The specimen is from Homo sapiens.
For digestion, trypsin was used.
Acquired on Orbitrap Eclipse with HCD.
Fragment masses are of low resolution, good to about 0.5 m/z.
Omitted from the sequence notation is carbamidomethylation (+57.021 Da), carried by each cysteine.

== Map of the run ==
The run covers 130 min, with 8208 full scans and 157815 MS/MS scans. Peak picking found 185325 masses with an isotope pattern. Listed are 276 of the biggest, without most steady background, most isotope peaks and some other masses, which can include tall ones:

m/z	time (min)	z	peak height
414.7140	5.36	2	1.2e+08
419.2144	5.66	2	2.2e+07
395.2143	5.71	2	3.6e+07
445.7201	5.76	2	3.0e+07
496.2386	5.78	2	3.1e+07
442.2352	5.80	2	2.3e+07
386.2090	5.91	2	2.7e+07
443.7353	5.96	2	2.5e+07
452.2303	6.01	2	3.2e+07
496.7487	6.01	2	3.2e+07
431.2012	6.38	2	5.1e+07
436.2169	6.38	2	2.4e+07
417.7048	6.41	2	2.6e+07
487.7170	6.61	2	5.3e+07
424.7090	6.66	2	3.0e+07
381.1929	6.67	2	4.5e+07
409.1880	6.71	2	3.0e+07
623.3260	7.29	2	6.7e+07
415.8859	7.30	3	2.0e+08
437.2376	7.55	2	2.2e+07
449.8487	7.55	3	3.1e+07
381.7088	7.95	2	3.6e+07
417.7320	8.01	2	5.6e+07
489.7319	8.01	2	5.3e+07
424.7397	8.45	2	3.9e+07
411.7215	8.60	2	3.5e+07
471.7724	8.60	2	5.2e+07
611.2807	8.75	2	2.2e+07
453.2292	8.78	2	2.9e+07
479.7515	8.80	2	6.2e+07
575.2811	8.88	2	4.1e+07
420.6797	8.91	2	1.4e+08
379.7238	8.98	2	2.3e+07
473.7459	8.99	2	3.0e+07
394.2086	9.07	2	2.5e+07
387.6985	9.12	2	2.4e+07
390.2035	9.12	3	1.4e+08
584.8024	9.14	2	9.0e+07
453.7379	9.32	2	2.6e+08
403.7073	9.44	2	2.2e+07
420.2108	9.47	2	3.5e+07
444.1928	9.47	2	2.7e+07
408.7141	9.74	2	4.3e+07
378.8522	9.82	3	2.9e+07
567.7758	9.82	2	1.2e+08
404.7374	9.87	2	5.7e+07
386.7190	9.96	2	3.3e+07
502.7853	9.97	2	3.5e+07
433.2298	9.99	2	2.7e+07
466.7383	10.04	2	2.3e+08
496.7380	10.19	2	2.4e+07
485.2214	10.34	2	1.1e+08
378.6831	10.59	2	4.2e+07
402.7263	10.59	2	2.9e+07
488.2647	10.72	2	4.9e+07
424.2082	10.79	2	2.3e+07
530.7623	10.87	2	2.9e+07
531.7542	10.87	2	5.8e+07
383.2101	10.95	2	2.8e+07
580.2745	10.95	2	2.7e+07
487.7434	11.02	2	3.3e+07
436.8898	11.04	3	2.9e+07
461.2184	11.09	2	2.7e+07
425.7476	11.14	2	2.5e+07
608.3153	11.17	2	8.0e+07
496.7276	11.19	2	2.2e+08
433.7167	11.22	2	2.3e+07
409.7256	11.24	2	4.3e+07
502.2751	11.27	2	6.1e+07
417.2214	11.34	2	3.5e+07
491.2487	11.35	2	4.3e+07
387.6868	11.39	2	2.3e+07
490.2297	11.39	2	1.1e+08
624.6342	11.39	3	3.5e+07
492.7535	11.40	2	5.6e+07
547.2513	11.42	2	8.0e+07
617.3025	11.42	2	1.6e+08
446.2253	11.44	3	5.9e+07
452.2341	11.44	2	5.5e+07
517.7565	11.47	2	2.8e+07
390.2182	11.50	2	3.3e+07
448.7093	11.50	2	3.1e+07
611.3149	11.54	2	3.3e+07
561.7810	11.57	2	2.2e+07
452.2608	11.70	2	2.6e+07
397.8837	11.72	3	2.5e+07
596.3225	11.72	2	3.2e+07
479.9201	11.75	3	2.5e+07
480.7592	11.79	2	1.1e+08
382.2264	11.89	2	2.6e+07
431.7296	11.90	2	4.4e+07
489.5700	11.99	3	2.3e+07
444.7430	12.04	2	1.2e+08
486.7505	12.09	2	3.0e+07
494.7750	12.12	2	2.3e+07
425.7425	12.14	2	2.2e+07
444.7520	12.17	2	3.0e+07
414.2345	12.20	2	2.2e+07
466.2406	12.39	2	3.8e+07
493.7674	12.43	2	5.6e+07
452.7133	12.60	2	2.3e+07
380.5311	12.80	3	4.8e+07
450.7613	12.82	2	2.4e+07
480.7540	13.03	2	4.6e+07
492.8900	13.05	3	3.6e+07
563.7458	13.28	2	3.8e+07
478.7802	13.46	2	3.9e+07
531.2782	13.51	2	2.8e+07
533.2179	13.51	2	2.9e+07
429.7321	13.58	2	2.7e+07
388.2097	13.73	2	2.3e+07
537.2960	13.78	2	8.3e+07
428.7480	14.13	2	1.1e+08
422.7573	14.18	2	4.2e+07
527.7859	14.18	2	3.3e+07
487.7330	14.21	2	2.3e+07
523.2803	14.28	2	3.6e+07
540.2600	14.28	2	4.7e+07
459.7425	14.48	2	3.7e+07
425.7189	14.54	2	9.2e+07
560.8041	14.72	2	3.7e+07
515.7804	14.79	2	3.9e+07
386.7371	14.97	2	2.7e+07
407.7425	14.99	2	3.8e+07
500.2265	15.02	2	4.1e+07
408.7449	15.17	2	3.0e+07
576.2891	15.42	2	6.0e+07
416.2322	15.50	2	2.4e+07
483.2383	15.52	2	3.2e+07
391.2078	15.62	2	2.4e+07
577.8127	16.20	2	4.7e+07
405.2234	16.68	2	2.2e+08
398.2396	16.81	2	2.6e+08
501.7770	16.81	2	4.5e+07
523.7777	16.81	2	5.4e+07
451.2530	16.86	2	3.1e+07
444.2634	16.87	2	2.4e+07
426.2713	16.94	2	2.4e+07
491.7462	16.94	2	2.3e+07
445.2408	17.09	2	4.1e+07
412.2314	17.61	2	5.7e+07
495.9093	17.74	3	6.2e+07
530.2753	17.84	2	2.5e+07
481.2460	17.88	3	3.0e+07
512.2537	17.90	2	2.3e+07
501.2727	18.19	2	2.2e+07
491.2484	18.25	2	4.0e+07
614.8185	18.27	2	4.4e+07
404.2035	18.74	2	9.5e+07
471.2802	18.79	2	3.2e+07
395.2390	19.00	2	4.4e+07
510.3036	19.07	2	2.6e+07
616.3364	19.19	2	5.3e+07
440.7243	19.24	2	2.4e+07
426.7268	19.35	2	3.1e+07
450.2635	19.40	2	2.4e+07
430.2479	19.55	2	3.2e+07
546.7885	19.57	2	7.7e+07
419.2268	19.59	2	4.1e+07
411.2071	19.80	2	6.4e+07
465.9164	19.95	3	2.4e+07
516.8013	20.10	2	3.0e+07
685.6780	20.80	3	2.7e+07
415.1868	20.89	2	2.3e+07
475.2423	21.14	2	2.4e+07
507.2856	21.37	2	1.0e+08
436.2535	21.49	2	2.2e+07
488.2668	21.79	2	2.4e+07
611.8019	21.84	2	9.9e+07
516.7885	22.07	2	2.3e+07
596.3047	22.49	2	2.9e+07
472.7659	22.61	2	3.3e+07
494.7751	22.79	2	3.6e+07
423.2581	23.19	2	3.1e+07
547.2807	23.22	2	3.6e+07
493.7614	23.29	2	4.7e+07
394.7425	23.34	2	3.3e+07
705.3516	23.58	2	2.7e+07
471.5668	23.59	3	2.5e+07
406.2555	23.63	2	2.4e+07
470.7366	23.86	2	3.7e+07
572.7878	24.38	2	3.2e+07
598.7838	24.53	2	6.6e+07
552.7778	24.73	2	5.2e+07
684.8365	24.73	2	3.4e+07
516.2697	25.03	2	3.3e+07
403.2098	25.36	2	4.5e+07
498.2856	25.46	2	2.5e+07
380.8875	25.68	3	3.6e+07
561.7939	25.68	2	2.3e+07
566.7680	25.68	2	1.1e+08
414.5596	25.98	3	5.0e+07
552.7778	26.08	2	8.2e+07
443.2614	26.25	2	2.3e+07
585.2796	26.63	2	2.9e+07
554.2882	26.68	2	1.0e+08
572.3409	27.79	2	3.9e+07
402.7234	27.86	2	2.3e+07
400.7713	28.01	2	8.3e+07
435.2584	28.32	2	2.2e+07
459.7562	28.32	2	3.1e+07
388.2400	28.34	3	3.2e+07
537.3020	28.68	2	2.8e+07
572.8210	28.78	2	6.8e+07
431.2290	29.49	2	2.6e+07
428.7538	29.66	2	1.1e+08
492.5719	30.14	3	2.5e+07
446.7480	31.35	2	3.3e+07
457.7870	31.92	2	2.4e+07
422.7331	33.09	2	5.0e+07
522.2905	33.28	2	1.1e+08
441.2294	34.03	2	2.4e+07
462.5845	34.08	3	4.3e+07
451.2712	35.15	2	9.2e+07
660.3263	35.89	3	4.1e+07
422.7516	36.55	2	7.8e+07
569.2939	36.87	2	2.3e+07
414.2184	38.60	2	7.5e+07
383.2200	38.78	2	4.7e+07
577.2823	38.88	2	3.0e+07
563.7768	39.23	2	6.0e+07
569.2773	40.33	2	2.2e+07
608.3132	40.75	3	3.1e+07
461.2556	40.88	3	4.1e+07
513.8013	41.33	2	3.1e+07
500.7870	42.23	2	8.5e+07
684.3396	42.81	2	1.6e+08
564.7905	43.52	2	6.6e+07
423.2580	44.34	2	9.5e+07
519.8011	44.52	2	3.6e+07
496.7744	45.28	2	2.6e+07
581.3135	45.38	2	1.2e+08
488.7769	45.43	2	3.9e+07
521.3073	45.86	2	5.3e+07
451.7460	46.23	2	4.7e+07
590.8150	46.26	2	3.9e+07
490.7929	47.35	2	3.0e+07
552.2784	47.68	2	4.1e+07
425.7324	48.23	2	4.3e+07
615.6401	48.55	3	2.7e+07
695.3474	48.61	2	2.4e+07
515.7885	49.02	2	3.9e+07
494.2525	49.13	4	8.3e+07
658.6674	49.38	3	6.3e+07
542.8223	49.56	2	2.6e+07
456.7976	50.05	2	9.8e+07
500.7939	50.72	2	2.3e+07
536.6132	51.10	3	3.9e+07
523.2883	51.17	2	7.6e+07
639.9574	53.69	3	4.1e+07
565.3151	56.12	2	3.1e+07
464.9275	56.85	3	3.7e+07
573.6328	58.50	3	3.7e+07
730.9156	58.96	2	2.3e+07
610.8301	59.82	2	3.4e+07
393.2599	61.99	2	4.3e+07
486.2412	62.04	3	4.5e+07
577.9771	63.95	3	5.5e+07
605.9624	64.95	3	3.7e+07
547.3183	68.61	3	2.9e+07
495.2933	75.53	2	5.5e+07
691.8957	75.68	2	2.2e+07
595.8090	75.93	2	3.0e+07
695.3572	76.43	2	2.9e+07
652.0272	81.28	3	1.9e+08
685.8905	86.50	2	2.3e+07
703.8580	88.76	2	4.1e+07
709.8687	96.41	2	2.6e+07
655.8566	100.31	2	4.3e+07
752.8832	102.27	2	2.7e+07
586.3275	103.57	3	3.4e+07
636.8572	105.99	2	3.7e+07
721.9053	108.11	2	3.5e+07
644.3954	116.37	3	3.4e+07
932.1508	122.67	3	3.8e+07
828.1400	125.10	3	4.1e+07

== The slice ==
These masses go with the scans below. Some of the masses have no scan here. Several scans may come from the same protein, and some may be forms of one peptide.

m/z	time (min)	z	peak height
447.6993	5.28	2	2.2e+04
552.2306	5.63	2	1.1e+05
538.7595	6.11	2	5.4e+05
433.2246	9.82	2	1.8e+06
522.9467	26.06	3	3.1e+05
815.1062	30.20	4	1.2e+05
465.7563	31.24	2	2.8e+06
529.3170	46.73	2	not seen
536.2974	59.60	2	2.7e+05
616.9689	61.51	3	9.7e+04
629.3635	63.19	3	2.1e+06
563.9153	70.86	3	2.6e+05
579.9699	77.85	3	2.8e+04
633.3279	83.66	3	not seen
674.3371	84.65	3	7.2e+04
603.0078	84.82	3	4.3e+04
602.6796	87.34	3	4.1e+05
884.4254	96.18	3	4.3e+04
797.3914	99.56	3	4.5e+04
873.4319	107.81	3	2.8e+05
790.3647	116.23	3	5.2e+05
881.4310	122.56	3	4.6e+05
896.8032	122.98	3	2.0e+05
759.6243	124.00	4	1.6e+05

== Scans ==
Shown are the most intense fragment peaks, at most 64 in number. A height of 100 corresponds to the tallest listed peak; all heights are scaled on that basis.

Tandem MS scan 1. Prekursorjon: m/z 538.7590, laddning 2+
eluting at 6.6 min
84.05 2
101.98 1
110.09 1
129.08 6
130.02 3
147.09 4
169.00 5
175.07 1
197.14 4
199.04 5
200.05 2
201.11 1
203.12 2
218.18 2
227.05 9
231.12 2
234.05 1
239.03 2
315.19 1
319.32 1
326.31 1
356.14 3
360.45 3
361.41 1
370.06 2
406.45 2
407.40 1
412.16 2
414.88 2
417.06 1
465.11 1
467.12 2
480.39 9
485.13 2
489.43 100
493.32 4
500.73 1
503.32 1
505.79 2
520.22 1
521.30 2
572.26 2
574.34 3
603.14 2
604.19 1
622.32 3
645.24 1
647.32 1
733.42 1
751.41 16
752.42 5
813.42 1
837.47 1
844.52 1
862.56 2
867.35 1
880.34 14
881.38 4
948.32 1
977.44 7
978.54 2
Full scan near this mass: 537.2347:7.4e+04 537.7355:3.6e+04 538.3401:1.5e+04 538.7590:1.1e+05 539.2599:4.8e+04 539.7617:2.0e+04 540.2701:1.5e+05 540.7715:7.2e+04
Best hit: VPEEESSTAK
Probability correct: 0.99
Not ruled out: none in contention
Protein: Molybdenum cofactor biosynthesis protein 1 (MOCS1, Q9NZB8)
Ions assigned: y1 at 147.09, y2 at 218.18, y5 at 493.32, y6 at 622.32, y7 at 751.41, y8 at 880.34, y9 at 977.44, y9^2 at 489.43, b2 at 197.14, y1-18 at 129.08, y9-18^2 at 480.39, a2 at 169.00, y7 13C at 752.42, y8 13C at 881.38, y9 13C at 978.54

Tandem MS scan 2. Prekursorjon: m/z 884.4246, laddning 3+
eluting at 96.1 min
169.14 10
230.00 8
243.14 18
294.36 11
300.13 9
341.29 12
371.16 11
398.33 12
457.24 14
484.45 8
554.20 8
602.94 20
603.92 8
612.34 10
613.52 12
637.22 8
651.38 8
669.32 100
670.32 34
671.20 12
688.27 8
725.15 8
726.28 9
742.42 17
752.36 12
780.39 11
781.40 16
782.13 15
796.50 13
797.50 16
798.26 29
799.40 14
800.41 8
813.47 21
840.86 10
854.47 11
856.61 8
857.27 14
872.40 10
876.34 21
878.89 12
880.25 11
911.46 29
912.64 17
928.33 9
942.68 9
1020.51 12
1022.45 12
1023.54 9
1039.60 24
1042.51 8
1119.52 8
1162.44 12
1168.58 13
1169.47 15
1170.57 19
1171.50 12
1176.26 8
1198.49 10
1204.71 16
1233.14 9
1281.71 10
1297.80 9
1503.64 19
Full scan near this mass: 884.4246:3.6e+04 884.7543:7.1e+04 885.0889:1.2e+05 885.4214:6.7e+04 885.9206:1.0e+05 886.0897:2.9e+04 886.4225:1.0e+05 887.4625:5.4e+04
Best hit: IEGGNGNVATQQNSLEQLEPDYFK
Probability correct: 0.90
Not ruled out: none in contention
Protein: Receptor-binding cancer antigen expressed on SiSo cells (EBAG9, O00559)
Ions assigned: y3 at 457.24, y5 at 669.32, y7 at 911.46, y8 at 1039.60, y9 at 1168.58, y10 at 1281.71, b2 at 243.14, b3 at 300.13, b12 at 1169.47, y6-18 at 780.39, y8-17 at 1022.45, b22-18^2 at 1170.57, y5 13C at 670.32, y7 13C at 912.64, y8-17 13C at 1023.54

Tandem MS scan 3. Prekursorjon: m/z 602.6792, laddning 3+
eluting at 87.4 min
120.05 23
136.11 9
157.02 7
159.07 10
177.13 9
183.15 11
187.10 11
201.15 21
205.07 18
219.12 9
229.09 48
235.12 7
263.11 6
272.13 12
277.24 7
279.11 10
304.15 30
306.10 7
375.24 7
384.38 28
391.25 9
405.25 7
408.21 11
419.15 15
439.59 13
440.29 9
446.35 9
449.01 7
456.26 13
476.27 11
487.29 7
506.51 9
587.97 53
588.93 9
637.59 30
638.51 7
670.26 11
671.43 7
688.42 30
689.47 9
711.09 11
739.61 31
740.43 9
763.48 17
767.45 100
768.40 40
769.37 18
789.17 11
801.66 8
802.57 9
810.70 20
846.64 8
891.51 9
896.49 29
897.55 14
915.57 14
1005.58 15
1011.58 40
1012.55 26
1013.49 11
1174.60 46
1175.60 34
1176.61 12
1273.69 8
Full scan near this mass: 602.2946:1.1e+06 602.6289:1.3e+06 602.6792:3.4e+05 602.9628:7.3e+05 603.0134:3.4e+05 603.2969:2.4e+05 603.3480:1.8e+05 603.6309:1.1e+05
Best hit: DALRPPLQNINSVQLK
Probability correct: 0.99
Not ruled out: none in contention
Protein: Cytoskeleton-associated protein 5 (CKAP5, Q14008)
Ions assigned: y4 at 487.29, y6 at 688.42, y8 at 915.57, y14^2 at 810.70, b2 at 187.10, b4 at 456.26, b4^2 at 229.09, b5^2 at 277.24, b7 at 763.48, b8 at 891.51, b8^2 at 446.35, b9 at 1005.58, a2 at 159.07, a3 at 272.13, y6 13C at 689.47

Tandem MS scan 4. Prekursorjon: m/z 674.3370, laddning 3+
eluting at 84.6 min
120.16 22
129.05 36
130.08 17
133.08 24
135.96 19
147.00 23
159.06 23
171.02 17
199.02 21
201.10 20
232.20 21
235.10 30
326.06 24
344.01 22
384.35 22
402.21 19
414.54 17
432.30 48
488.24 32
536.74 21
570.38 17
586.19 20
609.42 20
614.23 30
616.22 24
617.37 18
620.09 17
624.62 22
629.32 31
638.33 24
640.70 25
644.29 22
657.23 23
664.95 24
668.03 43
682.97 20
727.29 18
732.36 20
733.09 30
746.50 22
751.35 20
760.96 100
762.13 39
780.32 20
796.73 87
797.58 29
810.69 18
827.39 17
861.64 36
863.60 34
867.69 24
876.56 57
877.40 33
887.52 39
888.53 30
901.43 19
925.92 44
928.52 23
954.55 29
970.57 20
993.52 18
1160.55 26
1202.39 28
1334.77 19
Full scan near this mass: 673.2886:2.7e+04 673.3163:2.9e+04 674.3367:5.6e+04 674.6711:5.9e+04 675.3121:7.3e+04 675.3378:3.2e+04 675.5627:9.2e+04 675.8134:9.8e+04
Best hit: LGVCAGESSSWGSVRPLMK
Probability correct: 0.99
Not ruled out: none in contention
Protein: Polyisoprenoid diphosphate/phosphate phosphohydrolase PLPP6 (PLPP6, Q8IY26)
Ions assigned: y1 at 147.00, y4 at 488.24, y5 at 644.29, y8 at 887.52, y10 at 1160.55, y11^2 at 624.62, y12 at 1334.77, y12^2 at 668.03, y13^2 at 732.36, y14^2 at 760.96, y15^2 at 796.73, y16^2 at 876.56, y17^2 at 925.92, y18^2 at 954.55, b2 at 171.02, y1-18 at 129.05, b17-18^2 at 863.60, a4 at 402.21, immonium W at 159.06

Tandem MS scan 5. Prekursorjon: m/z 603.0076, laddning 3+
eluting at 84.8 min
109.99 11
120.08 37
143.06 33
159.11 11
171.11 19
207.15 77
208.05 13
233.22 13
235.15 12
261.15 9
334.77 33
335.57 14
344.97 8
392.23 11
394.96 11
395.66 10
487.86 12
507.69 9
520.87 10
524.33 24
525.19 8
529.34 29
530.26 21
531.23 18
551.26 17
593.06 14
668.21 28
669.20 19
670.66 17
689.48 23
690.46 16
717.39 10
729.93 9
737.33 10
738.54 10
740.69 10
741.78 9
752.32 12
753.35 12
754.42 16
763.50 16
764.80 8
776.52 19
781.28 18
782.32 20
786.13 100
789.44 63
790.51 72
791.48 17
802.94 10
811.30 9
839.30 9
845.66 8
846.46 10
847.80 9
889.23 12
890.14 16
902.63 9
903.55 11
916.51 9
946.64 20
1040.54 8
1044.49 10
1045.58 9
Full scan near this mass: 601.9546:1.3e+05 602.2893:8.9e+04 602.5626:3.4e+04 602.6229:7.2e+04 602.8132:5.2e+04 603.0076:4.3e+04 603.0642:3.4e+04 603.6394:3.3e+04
Best hit: none found

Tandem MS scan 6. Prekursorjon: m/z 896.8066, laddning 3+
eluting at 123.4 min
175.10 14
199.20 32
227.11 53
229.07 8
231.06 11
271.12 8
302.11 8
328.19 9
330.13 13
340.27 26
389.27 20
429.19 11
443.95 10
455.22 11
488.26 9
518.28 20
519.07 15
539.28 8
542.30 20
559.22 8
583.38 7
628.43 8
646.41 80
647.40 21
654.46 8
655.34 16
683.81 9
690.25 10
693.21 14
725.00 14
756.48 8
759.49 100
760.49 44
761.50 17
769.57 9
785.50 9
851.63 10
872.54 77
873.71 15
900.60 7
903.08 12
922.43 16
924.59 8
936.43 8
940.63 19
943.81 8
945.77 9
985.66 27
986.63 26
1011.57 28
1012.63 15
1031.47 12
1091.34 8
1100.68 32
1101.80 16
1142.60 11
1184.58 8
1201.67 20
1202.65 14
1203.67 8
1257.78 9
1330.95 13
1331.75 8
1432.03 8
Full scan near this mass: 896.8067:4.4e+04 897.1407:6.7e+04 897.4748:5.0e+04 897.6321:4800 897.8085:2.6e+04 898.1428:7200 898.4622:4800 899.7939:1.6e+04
Best hit: ILILDEATAAMDTETDLLIQETIR
Probability correct: 0.99
Not ruled out: none in contention
Protein: ATP-binding cassette sub-family C member 5 (ABCC5, O15440)
Ions assigned: y1 at 175.10, y3 at 389.27, y4 at 518.28, y5 at 646.41, y6 at 759.49, y7 at 872.54, y8 at 985.66, y9 at 1100.68, y10 at 1201.67, b2 at 227.11, b3 at 340.27, b9 at 940.63, b10 at 1011.57, b11 at 1142.60, y2-17 at 271.12, y5-18 at 628.43, y10-17 at 1184.58, a2 at 199.20, b23^2 or b12 at 1257.78, y5 13C at 647.40, y6 13C at 760.49, y7 13C at 873.71, b10 13C at 1012.63, y9 13C at 1101.80, y10 13C at 1202.65

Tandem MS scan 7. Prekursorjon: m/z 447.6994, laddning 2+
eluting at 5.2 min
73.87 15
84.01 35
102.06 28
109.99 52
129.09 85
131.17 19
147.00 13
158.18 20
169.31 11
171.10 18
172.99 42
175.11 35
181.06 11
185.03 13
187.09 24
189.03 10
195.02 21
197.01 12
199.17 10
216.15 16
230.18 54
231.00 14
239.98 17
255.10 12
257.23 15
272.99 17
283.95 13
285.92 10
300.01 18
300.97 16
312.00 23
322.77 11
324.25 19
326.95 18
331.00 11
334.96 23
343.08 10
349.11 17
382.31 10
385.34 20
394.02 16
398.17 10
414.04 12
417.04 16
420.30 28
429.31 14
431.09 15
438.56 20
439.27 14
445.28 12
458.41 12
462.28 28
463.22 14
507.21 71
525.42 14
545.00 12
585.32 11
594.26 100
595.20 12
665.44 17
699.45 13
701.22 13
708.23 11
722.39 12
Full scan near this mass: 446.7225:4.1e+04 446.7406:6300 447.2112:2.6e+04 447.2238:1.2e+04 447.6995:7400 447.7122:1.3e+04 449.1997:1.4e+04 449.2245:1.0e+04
Best hit: DGGASSTGSR
Probability correct: 0.99
Not ruled out: none in contention
Protein: Multiple inositol polyphosphate phosphatase 1 (MINPP1, Q9UNW1)
Ions assigned: y1 at 175.11, y4 at 420.30, y5 at 507.21, y6 at 594.26, y7 at 665.44, y8 at 722.39, b2 at 172.99, b3 at 230.18, y6 13C at 595.20

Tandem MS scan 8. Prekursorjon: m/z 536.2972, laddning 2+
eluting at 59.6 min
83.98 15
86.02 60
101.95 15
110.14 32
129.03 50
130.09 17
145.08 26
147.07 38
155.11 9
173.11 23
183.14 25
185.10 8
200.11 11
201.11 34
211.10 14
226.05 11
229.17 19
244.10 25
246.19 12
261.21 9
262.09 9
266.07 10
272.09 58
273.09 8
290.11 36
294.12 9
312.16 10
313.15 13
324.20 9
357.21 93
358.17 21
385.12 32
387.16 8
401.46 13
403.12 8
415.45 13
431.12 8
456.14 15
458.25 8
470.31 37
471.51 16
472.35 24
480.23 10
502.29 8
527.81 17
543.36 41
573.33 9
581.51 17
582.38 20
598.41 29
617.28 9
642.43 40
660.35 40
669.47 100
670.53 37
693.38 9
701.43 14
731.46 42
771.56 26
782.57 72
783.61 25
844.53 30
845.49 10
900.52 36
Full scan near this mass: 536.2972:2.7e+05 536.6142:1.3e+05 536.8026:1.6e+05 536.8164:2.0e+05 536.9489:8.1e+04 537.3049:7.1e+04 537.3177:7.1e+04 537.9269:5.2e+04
Best hit: ECIAQLPLK
Probability correct: 0.99
Not ruled out: none in contention
Protein: ATP-binding cassette sub-family C member 5 (ABCC5, O15440)
Ions assigned: y1 at 147.07, y3 at 357.21, y4 at 470.31, y5 at 598.41, y6 at 669.47, y7 at 782.57, b2 at 290.11, b3 at 403.12, y1-18 at 129.03, b2-18 at 272.09, b3-18 at 385.12, b4-18 at 456.14, immonium L/I at 86.02, y3 13C at 358.17, y4 13C at 471.51, y6 13C at 670.53, y7 13C at 783.61

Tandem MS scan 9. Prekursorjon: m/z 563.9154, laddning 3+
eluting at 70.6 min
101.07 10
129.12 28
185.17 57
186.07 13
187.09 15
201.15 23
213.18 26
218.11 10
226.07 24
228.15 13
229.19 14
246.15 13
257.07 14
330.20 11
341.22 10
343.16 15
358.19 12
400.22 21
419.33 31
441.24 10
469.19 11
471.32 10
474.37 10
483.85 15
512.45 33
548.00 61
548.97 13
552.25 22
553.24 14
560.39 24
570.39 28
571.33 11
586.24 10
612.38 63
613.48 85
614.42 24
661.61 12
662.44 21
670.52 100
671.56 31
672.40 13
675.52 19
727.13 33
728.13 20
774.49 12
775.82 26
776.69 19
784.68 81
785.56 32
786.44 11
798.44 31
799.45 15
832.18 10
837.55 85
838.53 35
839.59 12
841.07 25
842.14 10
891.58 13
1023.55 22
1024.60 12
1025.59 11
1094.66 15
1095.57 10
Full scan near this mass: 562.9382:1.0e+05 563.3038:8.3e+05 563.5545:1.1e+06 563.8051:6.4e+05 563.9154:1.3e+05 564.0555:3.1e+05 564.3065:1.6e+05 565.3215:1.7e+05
Best hit: EPGGGGGGGGGGGGGGGGVSSEK as its M+2 isotope
Probability correct: 0.60
Not ruled out: none in contention
Protein: Zinc finger protein 503 (ZNF503, Q96F45), if the peptide is right
Ions assigned: y11 at 891.58, y15^2 at 560.39, b4 at 341.22, b18^2 at 570.39, y1-18 at 129.12

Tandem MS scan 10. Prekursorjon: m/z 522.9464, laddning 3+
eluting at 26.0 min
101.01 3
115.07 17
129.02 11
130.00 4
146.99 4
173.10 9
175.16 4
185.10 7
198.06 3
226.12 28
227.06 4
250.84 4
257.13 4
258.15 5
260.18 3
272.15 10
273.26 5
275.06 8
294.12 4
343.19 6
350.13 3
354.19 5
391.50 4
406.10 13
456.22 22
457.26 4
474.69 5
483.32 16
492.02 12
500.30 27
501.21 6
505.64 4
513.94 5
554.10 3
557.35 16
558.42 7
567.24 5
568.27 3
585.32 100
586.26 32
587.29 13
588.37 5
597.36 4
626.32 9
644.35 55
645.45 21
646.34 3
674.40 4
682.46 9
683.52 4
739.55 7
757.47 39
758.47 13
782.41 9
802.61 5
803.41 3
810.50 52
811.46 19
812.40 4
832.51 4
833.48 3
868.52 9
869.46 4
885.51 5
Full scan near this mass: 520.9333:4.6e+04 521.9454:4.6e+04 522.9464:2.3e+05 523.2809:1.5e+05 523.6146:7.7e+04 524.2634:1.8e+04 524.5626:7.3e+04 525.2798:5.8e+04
Best hit: RGELEPQLGSPQQK
Probability correct: 0.99
Not ruled out: none in contention
Protein: von Willebrand factor A domain-containing protein 8 (VWA8, A3KMH1)
Ions assigned: y2 at 275.06, y4 at 500.30, y5 at 587.29, y6 at 644.35, y7 at 757.47, y8 at 885.51, y9^2 at 492.02, b3 at 343.19, b4 at 456.22, b5 at 585.32, b6 at 682.46, b7 at 810.50, b7^2 at 406.10, y2-17 at 258.15, y6-18 at 626.32, y8-17 at 868.52, a5 at 557.35, b4 13C at 457.26, y4 13C at 501.21, b5 13C at 586.26, y5 13C at 588.37, y6 13C at 645.45, b6 13C at 683.52, y7 13C at 758.47, b7 13C at 811.46, y8-17 13C at 869.46

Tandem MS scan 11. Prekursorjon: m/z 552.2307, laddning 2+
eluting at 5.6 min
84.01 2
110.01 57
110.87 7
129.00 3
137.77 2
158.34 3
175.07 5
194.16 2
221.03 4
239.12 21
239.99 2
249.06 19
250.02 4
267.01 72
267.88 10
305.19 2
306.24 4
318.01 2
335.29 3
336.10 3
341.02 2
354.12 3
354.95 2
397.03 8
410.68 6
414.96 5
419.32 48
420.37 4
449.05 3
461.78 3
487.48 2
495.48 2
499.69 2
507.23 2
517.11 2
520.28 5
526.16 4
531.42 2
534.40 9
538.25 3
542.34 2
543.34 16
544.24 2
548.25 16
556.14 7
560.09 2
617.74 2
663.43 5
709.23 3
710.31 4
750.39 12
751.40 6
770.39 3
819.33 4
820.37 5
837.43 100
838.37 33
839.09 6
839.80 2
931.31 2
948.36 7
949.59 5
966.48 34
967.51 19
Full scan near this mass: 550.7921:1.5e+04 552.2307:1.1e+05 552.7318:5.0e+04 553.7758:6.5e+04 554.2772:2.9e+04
Best hit: HESSDVNCR
Probability correct: 0.99
Not ruled out: none in contention
Protein: ATP-binding cassette sub-family C member 5 (ABCC5, O15440)
Ions assigned: y1 at 175.07, y2 at 335.29, y4 at 548.25, y5 at 663.43, y6 at 750.39, y7 at 837.43, y7^2 at 419.32, y8 at 966.48, b2 at 267.01, b3 at 354.12, b5 at 556.14, y7-18 at 819.33, y7-17 at 820.37, y8-18 at 948.36, b2-18 at 249.06, b3-18 at 336.10, b5-18 at 538.25, a2 at 239.12, parent-18^2 at 543.34, y7 13C at 838.37, y8 13C at 967.51

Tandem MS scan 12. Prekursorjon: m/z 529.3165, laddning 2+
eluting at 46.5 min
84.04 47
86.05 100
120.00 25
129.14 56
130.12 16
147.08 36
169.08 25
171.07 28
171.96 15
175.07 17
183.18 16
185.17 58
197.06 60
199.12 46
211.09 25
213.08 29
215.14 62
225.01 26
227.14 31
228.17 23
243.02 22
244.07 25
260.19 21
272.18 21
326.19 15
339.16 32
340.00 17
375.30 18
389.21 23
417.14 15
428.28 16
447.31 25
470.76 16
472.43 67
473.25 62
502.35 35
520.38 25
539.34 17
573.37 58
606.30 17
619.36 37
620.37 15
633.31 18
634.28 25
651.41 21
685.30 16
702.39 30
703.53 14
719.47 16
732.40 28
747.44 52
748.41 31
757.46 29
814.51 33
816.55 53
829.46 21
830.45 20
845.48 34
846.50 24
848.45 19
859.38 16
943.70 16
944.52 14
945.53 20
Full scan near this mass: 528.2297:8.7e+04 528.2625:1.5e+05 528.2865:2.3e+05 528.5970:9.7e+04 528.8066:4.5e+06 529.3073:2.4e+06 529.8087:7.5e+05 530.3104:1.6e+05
Best hit: no peptide assigned

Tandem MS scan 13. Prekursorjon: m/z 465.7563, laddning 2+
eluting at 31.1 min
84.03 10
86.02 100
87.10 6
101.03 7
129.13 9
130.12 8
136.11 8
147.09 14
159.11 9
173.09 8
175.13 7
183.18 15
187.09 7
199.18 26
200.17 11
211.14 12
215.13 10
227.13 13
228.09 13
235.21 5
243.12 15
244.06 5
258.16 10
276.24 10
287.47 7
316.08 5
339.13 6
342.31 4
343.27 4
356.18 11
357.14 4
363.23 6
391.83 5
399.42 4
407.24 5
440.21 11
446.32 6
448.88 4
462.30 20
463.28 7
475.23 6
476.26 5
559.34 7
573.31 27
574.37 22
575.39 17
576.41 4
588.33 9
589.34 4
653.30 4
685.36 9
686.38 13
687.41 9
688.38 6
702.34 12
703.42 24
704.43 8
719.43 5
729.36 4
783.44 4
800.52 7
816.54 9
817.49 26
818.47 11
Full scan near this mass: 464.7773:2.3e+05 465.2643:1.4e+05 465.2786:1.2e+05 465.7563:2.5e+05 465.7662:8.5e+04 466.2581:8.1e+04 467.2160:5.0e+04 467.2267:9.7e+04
Best hit: LNQLWEK
Probability correct: 0.95
Not ruled out: none in contention
Protein: Alpha-2-macroglobulin receptor-associated protein (LRPAP1, P30533)
Ions assigned: y1 at 147.09, y2 at 276.24, y3 at 462.30, y4 at 575.39, y5 at 703.42, y6 at 817.49, b2 at 228.09, b3 at 356.18, y1-18 at 129.13, y2-18 at 258.16, y5-17 at 686.38, y6-17 at 800.52, b2-17 at 211.14, b3-17 at 339.13, immonium W at 159.11, y3 13C at 463.28, y4 13C at 576.41, y5 13C at 704.43, y6 13C at 818.47

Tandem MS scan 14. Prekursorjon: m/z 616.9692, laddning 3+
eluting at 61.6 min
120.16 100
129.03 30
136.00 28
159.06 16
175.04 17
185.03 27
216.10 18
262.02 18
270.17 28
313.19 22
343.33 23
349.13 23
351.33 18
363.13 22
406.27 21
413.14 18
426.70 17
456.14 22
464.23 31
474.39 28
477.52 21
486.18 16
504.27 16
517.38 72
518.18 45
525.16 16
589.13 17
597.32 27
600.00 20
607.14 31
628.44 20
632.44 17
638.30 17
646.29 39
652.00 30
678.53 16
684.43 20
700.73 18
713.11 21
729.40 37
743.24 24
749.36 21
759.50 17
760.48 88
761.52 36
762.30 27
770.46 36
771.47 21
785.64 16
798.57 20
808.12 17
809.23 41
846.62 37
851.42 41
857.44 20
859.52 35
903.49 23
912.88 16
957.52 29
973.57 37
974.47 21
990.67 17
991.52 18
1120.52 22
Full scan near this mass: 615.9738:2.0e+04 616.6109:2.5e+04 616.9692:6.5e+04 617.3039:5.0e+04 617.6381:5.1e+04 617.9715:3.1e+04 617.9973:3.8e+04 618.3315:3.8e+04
Best hit: INNNCIFNVNEPATTK
Probability correct: 0.99
Not ruled out: none in contention
Protein: Dihydroxyacetone phosphate acyltransferase (GNPAT, O15228)
Ions assigned: y3 at 349.13, y5 at 517.38, y6 at 646.29, y7 at 760.48, y8 at 859.52, y9 at 973.57, y10 at 1120.52, b4 at 456.14, b6 at 729.40, y6-18 at 628.44, immonium F at 120.16, y7 13C at 761.52, y9 13C at 974.47

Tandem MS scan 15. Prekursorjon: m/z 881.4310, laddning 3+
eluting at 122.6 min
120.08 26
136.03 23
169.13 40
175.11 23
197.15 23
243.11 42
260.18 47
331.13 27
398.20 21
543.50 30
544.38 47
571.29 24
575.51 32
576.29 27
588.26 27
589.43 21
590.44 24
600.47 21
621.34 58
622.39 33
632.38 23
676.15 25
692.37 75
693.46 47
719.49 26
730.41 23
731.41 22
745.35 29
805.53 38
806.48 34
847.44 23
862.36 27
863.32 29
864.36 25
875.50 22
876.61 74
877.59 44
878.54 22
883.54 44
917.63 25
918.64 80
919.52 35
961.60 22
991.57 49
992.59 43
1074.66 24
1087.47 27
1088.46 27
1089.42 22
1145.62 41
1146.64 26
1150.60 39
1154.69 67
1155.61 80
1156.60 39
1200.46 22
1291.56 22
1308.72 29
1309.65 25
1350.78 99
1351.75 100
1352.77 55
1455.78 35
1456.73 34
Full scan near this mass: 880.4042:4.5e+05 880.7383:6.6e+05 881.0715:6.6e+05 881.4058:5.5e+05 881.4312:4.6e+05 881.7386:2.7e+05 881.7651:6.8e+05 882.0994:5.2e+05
Best hit: VCAAADMQLQVFYATLDQIYHGK
Probability correct: 0.99
Not ruled out: none in contention
Protein: Mitochondrial intermediate peptidase (MIPEP, Q99797)
Ions assigned: y6 at 745.35, y9 at 1074.66, y10 at 1145.62, y11 at 1308.72, y12 at 1455.78, b2 at 260.18, b3 at 331.13, b6 at 588.26, b8 at 847.44, y5-17 at 600.47, b7 or y12-18^2 at 719.49, parent-18^3 at 875.50, immonium F at 120.08, immonium Y at 136.03, y10 13C at 1146.64, y11 13C at 1309.65, y12 13C at 1456.73

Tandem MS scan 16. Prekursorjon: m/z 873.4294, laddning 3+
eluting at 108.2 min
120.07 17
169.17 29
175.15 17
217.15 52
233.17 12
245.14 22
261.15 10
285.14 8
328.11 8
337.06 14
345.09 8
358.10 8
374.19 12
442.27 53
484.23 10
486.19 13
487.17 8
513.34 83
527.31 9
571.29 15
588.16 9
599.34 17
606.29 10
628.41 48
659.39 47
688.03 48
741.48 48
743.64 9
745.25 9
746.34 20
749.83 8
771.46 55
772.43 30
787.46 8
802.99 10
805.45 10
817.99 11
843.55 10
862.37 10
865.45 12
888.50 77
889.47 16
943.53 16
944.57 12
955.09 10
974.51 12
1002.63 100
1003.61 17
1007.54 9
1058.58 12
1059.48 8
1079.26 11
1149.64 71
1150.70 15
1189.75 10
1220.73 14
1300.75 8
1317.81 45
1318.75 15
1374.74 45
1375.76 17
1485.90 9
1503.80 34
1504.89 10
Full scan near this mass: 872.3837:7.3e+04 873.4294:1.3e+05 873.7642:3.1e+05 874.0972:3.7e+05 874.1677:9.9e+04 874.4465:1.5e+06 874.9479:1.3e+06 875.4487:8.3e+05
Best hit: not identified

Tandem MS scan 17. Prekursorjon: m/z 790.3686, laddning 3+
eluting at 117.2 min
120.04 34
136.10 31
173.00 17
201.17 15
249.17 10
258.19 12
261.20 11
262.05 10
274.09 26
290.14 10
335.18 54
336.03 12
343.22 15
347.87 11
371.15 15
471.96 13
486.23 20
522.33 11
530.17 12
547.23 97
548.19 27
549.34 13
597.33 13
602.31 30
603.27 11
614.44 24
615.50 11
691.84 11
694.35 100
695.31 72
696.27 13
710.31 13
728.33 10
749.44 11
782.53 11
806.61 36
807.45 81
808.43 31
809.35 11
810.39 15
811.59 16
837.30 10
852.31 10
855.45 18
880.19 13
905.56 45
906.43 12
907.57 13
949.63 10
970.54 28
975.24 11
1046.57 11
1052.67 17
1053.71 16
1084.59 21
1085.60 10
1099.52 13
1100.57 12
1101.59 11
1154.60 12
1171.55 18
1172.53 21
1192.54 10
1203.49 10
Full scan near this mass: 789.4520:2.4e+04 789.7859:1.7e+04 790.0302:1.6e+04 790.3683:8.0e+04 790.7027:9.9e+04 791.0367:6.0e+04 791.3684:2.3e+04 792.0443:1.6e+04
Best hit: SLGIENPVCEVSNYLFPDCR
Probability correct: 0.99
Not ruled out: none in contention
Protein: Malonyl-CoA-acyl carrier protein transacylase, mitochondrial (MCAT, Q8IVS2)
Ions assigned: y2 at 335.18, y4 at 547.23, y5 at 694.35, y5^2 at 347.87, y6 at 807.45, y8 at 1084.59, y9 at 1171.55, b2 at 201.17, b3 at 258.19, b4 at 371.15, b6 at 614.44, b8 at 810.39, b10 at 1099.52, y9-17 at 1154.60, b6-17 at 597.33, y7 or b9 at 970.54, immonium F at 120.04, immonium Y at 136.10, y4 13C at 548.19, b6 13C at 615.50, y6 13C at 808.43, y8 13C at 1085.60

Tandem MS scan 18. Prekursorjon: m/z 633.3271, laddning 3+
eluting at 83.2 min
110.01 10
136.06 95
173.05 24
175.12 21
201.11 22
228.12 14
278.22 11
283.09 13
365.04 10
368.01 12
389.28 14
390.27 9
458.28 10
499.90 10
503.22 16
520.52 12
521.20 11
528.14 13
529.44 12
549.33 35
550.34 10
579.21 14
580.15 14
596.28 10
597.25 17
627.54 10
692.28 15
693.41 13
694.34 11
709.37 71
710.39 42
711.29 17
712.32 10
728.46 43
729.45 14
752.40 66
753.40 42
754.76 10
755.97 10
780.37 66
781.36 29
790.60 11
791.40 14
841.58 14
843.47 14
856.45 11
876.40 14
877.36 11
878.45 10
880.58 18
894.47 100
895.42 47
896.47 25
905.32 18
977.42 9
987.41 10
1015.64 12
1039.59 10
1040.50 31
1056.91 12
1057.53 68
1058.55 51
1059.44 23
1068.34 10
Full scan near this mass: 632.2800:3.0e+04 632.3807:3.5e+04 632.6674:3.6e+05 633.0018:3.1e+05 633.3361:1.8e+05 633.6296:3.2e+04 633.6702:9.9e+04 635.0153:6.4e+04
Best hit: DDLIASILSEVAPTPLDE
Probability correct: 0.30
Not ruled out: VTSYIINNLQPDTTYR - 0.25
Another sequence also explains some of the peaks.
Protein: 1-phosphatidylinositol 4,5-bisphosphate phosphodiesterase beta-3 (PLCB3, Q01970), if the peptide is right
Ions assigned, taking the likeliest candidate: b5 at 528.14, b7 at 728.46, b10^2 at 529.44, b11^2 at 579.21, b6-18 at 597.25, b10-18^2 or y10-18^2 at 520.52, b8 or y8 at 841.58, b10-18 or y10-18 at 1039.59, y10 or b10 at 1057.53, parent-18^3 at 627.54, b7 13C at 729.45

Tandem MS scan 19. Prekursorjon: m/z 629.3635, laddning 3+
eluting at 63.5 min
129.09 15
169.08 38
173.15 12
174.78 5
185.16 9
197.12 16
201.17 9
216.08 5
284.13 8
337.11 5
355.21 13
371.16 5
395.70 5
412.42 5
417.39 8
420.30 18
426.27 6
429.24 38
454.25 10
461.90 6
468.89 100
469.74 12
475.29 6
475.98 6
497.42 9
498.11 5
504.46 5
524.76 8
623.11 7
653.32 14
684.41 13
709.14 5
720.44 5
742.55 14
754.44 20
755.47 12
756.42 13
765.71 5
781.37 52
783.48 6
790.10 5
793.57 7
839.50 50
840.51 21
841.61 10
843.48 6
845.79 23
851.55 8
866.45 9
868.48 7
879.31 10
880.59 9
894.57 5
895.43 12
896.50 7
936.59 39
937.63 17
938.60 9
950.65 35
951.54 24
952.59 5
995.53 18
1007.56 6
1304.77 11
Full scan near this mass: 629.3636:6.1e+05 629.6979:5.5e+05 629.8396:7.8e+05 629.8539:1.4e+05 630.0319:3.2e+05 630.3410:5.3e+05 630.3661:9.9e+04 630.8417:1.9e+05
Best hit: PVSAVKPTVAPPLAEPGAGK
Probability correct: 0.90
Not ruled out: none in contention
Ions assigned: y5 at 429.24, y8 at 742.55, y9 at 839.50, y9^2 at 420.30, y10 at 936.59, y10^2 at 468.89, y11 at 1007.56, y11^2 at 504.46, y14 at 1304.77, y14^2 at 653.32, y18^2 at 845.79, y19^2 at 895.43, b2 at 197.12, b3 at 284.13, b4 at 355.21, b5 at 454.25, b10 at 950.65, b10^2 at 475.98, b11^2 at 524.76, b15-18^2 at 720.44, a2 at 169.08, a5 at 426.27, a9 at 851.55, y1-18 or y3-18^2 at 129.09, y9 13C at 840.51, y10 13C at 937.63, b10 13C at 951.54

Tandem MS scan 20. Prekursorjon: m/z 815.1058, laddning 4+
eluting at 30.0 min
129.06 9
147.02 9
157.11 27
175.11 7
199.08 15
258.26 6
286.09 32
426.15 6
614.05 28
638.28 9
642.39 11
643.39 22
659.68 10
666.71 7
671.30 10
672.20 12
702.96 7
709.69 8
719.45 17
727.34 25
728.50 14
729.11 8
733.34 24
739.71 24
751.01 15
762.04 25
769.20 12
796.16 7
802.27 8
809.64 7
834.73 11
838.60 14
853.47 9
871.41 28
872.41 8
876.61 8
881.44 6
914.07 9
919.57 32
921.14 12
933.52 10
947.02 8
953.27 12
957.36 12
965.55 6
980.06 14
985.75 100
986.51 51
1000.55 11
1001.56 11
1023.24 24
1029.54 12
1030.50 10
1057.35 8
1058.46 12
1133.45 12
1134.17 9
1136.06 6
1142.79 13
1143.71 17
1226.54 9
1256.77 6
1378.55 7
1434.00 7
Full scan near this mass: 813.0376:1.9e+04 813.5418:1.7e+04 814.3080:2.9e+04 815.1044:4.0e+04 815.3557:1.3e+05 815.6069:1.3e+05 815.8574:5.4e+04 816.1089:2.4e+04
Best hit: SSEPTEDVEPKEAEDDDTGPEEGSPPKEEK
Probability correct: 0.99
Not ruled out: none in contention
Protein: Trans-Golgi network integral membrane protein 2 (TGOLN2, O43493)
Ions assigned: y1 at 147.02, y6 at 727.34, y8 at 871.41, y9 at 1000.55, y11 at 1226.54, y11^2 at 614.05, y12^2 at 642.39, y18^2 at 965.55, y21^2 at 1142.79, y21^3 at 762.04, y23^2 at 1256.77, y24^3 at 876.61, y25^2 at 1378.55, y25^3 at 919.57, y26^3 at 953.27, y27^3 at 985.75, b2 at 175.11, y1-18 at 129.06, y8-18 at 853.47, y17-18^2 at 921.14, b2-18 at 157.11, b3-18 at 286.09, y6 13C at 728.50, y8 13C at 872.41

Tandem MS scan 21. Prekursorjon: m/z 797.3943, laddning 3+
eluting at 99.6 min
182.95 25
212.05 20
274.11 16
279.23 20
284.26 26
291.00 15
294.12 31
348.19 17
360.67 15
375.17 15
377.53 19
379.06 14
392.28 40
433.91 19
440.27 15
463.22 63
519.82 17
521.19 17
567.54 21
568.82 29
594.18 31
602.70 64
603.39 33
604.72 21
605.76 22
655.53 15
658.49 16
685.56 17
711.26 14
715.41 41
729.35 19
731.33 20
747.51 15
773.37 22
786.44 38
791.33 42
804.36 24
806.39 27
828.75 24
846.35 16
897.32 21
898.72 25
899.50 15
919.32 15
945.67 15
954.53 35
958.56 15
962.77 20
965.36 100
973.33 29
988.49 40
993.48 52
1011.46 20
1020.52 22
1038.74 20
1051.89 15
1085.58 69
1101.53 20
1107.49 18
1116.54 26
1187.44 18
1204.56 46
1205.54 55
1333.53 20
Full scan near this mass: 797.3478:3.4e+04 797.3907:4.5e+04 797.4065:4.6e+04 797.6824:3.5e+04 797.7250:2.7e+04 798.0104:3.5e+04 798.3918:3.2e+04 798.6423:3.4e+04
Best hit: LSSWCIPLTGAPNSDNTLATSGK
Probability correct: 0.90
Not ruled out: none in contention
Protein: Peroxisome biogenesis factor 2 (PEX2, P28328)
Ions assigned: y4 at 392.28, y5 at 463.22, y10 at 993.48, y11 at 1107.49, y12 at 1204.56, y12^2 at 602.70, y20^2 at 1051.89, b11^2 at 594.18, y3-17 at 274.11, y4-17 at 375.17, y8-18 at 773.37, b6-18 at 729.35

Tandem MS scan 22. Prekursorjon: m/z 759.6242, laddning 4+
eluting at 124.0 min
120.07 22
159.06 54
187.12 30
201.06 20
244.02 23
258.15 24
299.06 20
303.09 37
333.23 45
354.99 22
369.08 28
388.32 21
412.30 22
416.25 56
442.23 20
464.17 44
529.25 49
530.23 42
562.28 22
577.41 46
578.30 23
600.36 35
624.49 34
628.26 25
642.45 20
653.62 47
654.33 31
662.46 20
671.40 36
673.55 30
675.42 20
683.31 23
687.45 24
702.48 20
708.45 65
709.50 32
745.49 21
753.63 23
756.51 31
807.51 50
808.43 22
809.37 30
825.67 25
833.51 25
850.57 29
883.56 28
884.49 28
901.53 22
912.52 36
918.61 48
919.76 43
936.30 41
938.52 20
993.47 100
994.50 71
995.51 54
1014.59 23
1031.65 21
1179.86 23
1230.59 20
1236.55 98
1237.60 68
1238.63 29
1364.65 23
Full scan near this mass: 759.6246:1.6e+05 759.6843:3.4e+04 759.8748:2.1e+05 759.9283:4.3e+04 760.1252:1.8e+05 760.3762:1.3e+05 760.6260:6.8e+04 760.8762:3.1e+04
Best hit: STNLLAAETASLEEQLQGWGEVMLMADK
Probability correct: 0.99
Not ruled out: none in contention
Protein: ADP-ribosylation factor-like protein 6-interacting protein 1 (ARL6IP1, Q15041)
Ions assigned: y3 at 333.23, y4 at 464.17, y5 at 577.41, y6 at 708.45, y6^2 at 354.99, y7 at 807.51, y8 at 936.30, y9 at 993.47, y11 at 1236.55, y12 at 1364.65, b3 at 303.09, b4 at 416.25, b5 at 529.25, b6 at 600.36, b7 at 671.40, b9 at 901.53, b23^2 at 1230.59, b9-18 at 883.56, b9-17 at 884.49, a11 at 1031.65, immonium W at 159.06, y5 13C at 578.30, y6 13C at 709.50, y7 13C at 808.43, y9 13C at 994.50, y11 13C at 1237.60

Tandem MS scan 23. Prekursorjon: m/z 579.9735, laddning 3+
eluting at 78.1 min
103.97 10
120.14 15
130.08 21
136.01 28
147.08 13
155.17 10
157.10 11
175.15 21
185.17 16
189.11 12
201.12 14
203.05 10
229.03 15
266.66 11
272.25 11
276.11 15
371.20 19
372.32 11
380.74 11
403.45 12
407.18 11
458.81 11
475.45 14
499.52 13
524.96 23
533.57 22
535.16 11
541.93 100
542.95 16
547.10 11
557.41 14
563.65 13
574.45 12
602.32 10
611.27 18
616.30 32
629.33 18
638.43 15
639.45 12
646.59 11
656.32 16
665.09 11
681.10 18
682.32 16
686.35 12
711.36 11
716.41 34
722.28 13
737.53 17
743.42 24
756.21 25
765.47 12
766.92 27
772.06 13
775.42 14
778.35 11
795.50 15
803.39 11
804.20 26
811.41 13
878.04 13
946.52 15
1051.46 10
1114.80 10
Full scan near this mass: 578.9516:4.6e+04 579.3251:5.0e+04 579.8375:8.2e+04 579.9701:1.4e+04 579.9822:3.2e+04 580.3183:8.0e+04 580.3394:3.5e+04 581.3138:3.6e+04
Best hit: LGSLWVPGGQGGSGNPVR
Probability correct: 0.90
Not ruled out: none in contention
Protein: Antigen peptide transporter 1 (TAP1, Q03518)
Ions assigned: y1 at 175.15, y6 at 629.33, y7 at 686.35, y8 at 743.42, y12^2 at 541.93, b5 at 557.41, b6 at 656.32, y1-18 at 157.10, y6-18 at 611.27, y3 or b4 at 371.20

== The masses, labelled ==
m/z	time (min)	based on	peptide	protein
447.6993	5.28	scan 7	DGGASSTGSR	MINPP1
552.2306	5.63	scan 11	HESSDVNCR	ABCC5
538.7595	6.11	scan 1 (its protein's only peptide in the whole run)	VPEEESSTAK	MOCS1 (rests on one peptide)
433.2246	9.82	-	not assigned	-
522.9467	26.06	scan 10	RGELEPQLGSPQQK	VWA8
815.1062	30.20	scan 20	SSEPTEDVEPKEAEDDDTGPEEGSPPKEEK	TGOLN2
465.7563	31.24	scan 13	LNQLWEK	LRPAP1
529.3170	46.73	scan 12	not assigned	-
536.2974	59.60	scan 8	ECIAQLPLK	ABCC5
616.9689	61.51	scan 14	INNNCIFNVNEPATTK	GNPAT
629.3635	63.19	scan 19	PVSAVKPTVAPPLAEPGAGK	-
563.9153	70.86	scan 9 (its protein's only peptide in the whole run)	EPGGGGGGGGGGGGGGGGVSSEK as its M+2 isotope (uncertain)	ZNF503, if the peptide is right (rests on one peptide)
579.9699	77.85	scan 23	LGSLWVPGGQGGSGNPVR	TAP1
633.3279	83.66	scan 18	DDLIASILSEVAPTPLDE (only a guess)	PLCB3, if the peptide is right
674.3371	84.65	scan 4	LGVCAGESSSWGSVRPLMK	PLPP6
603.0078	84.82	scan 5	not assigned	-
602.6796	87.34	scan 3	DALRPPLQNINSVQLK	CKAP5
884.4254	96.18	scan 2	IEGGNGNVATQQNSLEQLEPDYFK	EBAG9
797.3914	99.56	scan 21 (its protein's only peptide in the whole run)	LSSWCIPLTGAPNSDNTLATSGK	PEX2 (rests on one peptide)
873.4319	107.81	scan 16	not assigned	-
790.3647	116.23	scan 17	SLGIENPVCEVSNYLFPDCR	MCAT
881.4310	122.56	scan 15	VCAAADMQLQVFYATLDQIYHGK	MIPEP
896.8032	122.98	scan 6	ILILDEATAAMDTETDLLIQETIR	ABCC5
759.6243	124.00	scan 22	STNLLAAETASLEEQLQGWGEVMLMADK	ARL6IP1

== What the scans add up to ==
- Scans 6, 8 and 11: 3 peptides of ATP-binding cassette sub-family C member 5 (ABCC5, O15440). These scans cover residues 139-147, 1310-1318 and 1350-1373 of its 1437 residues.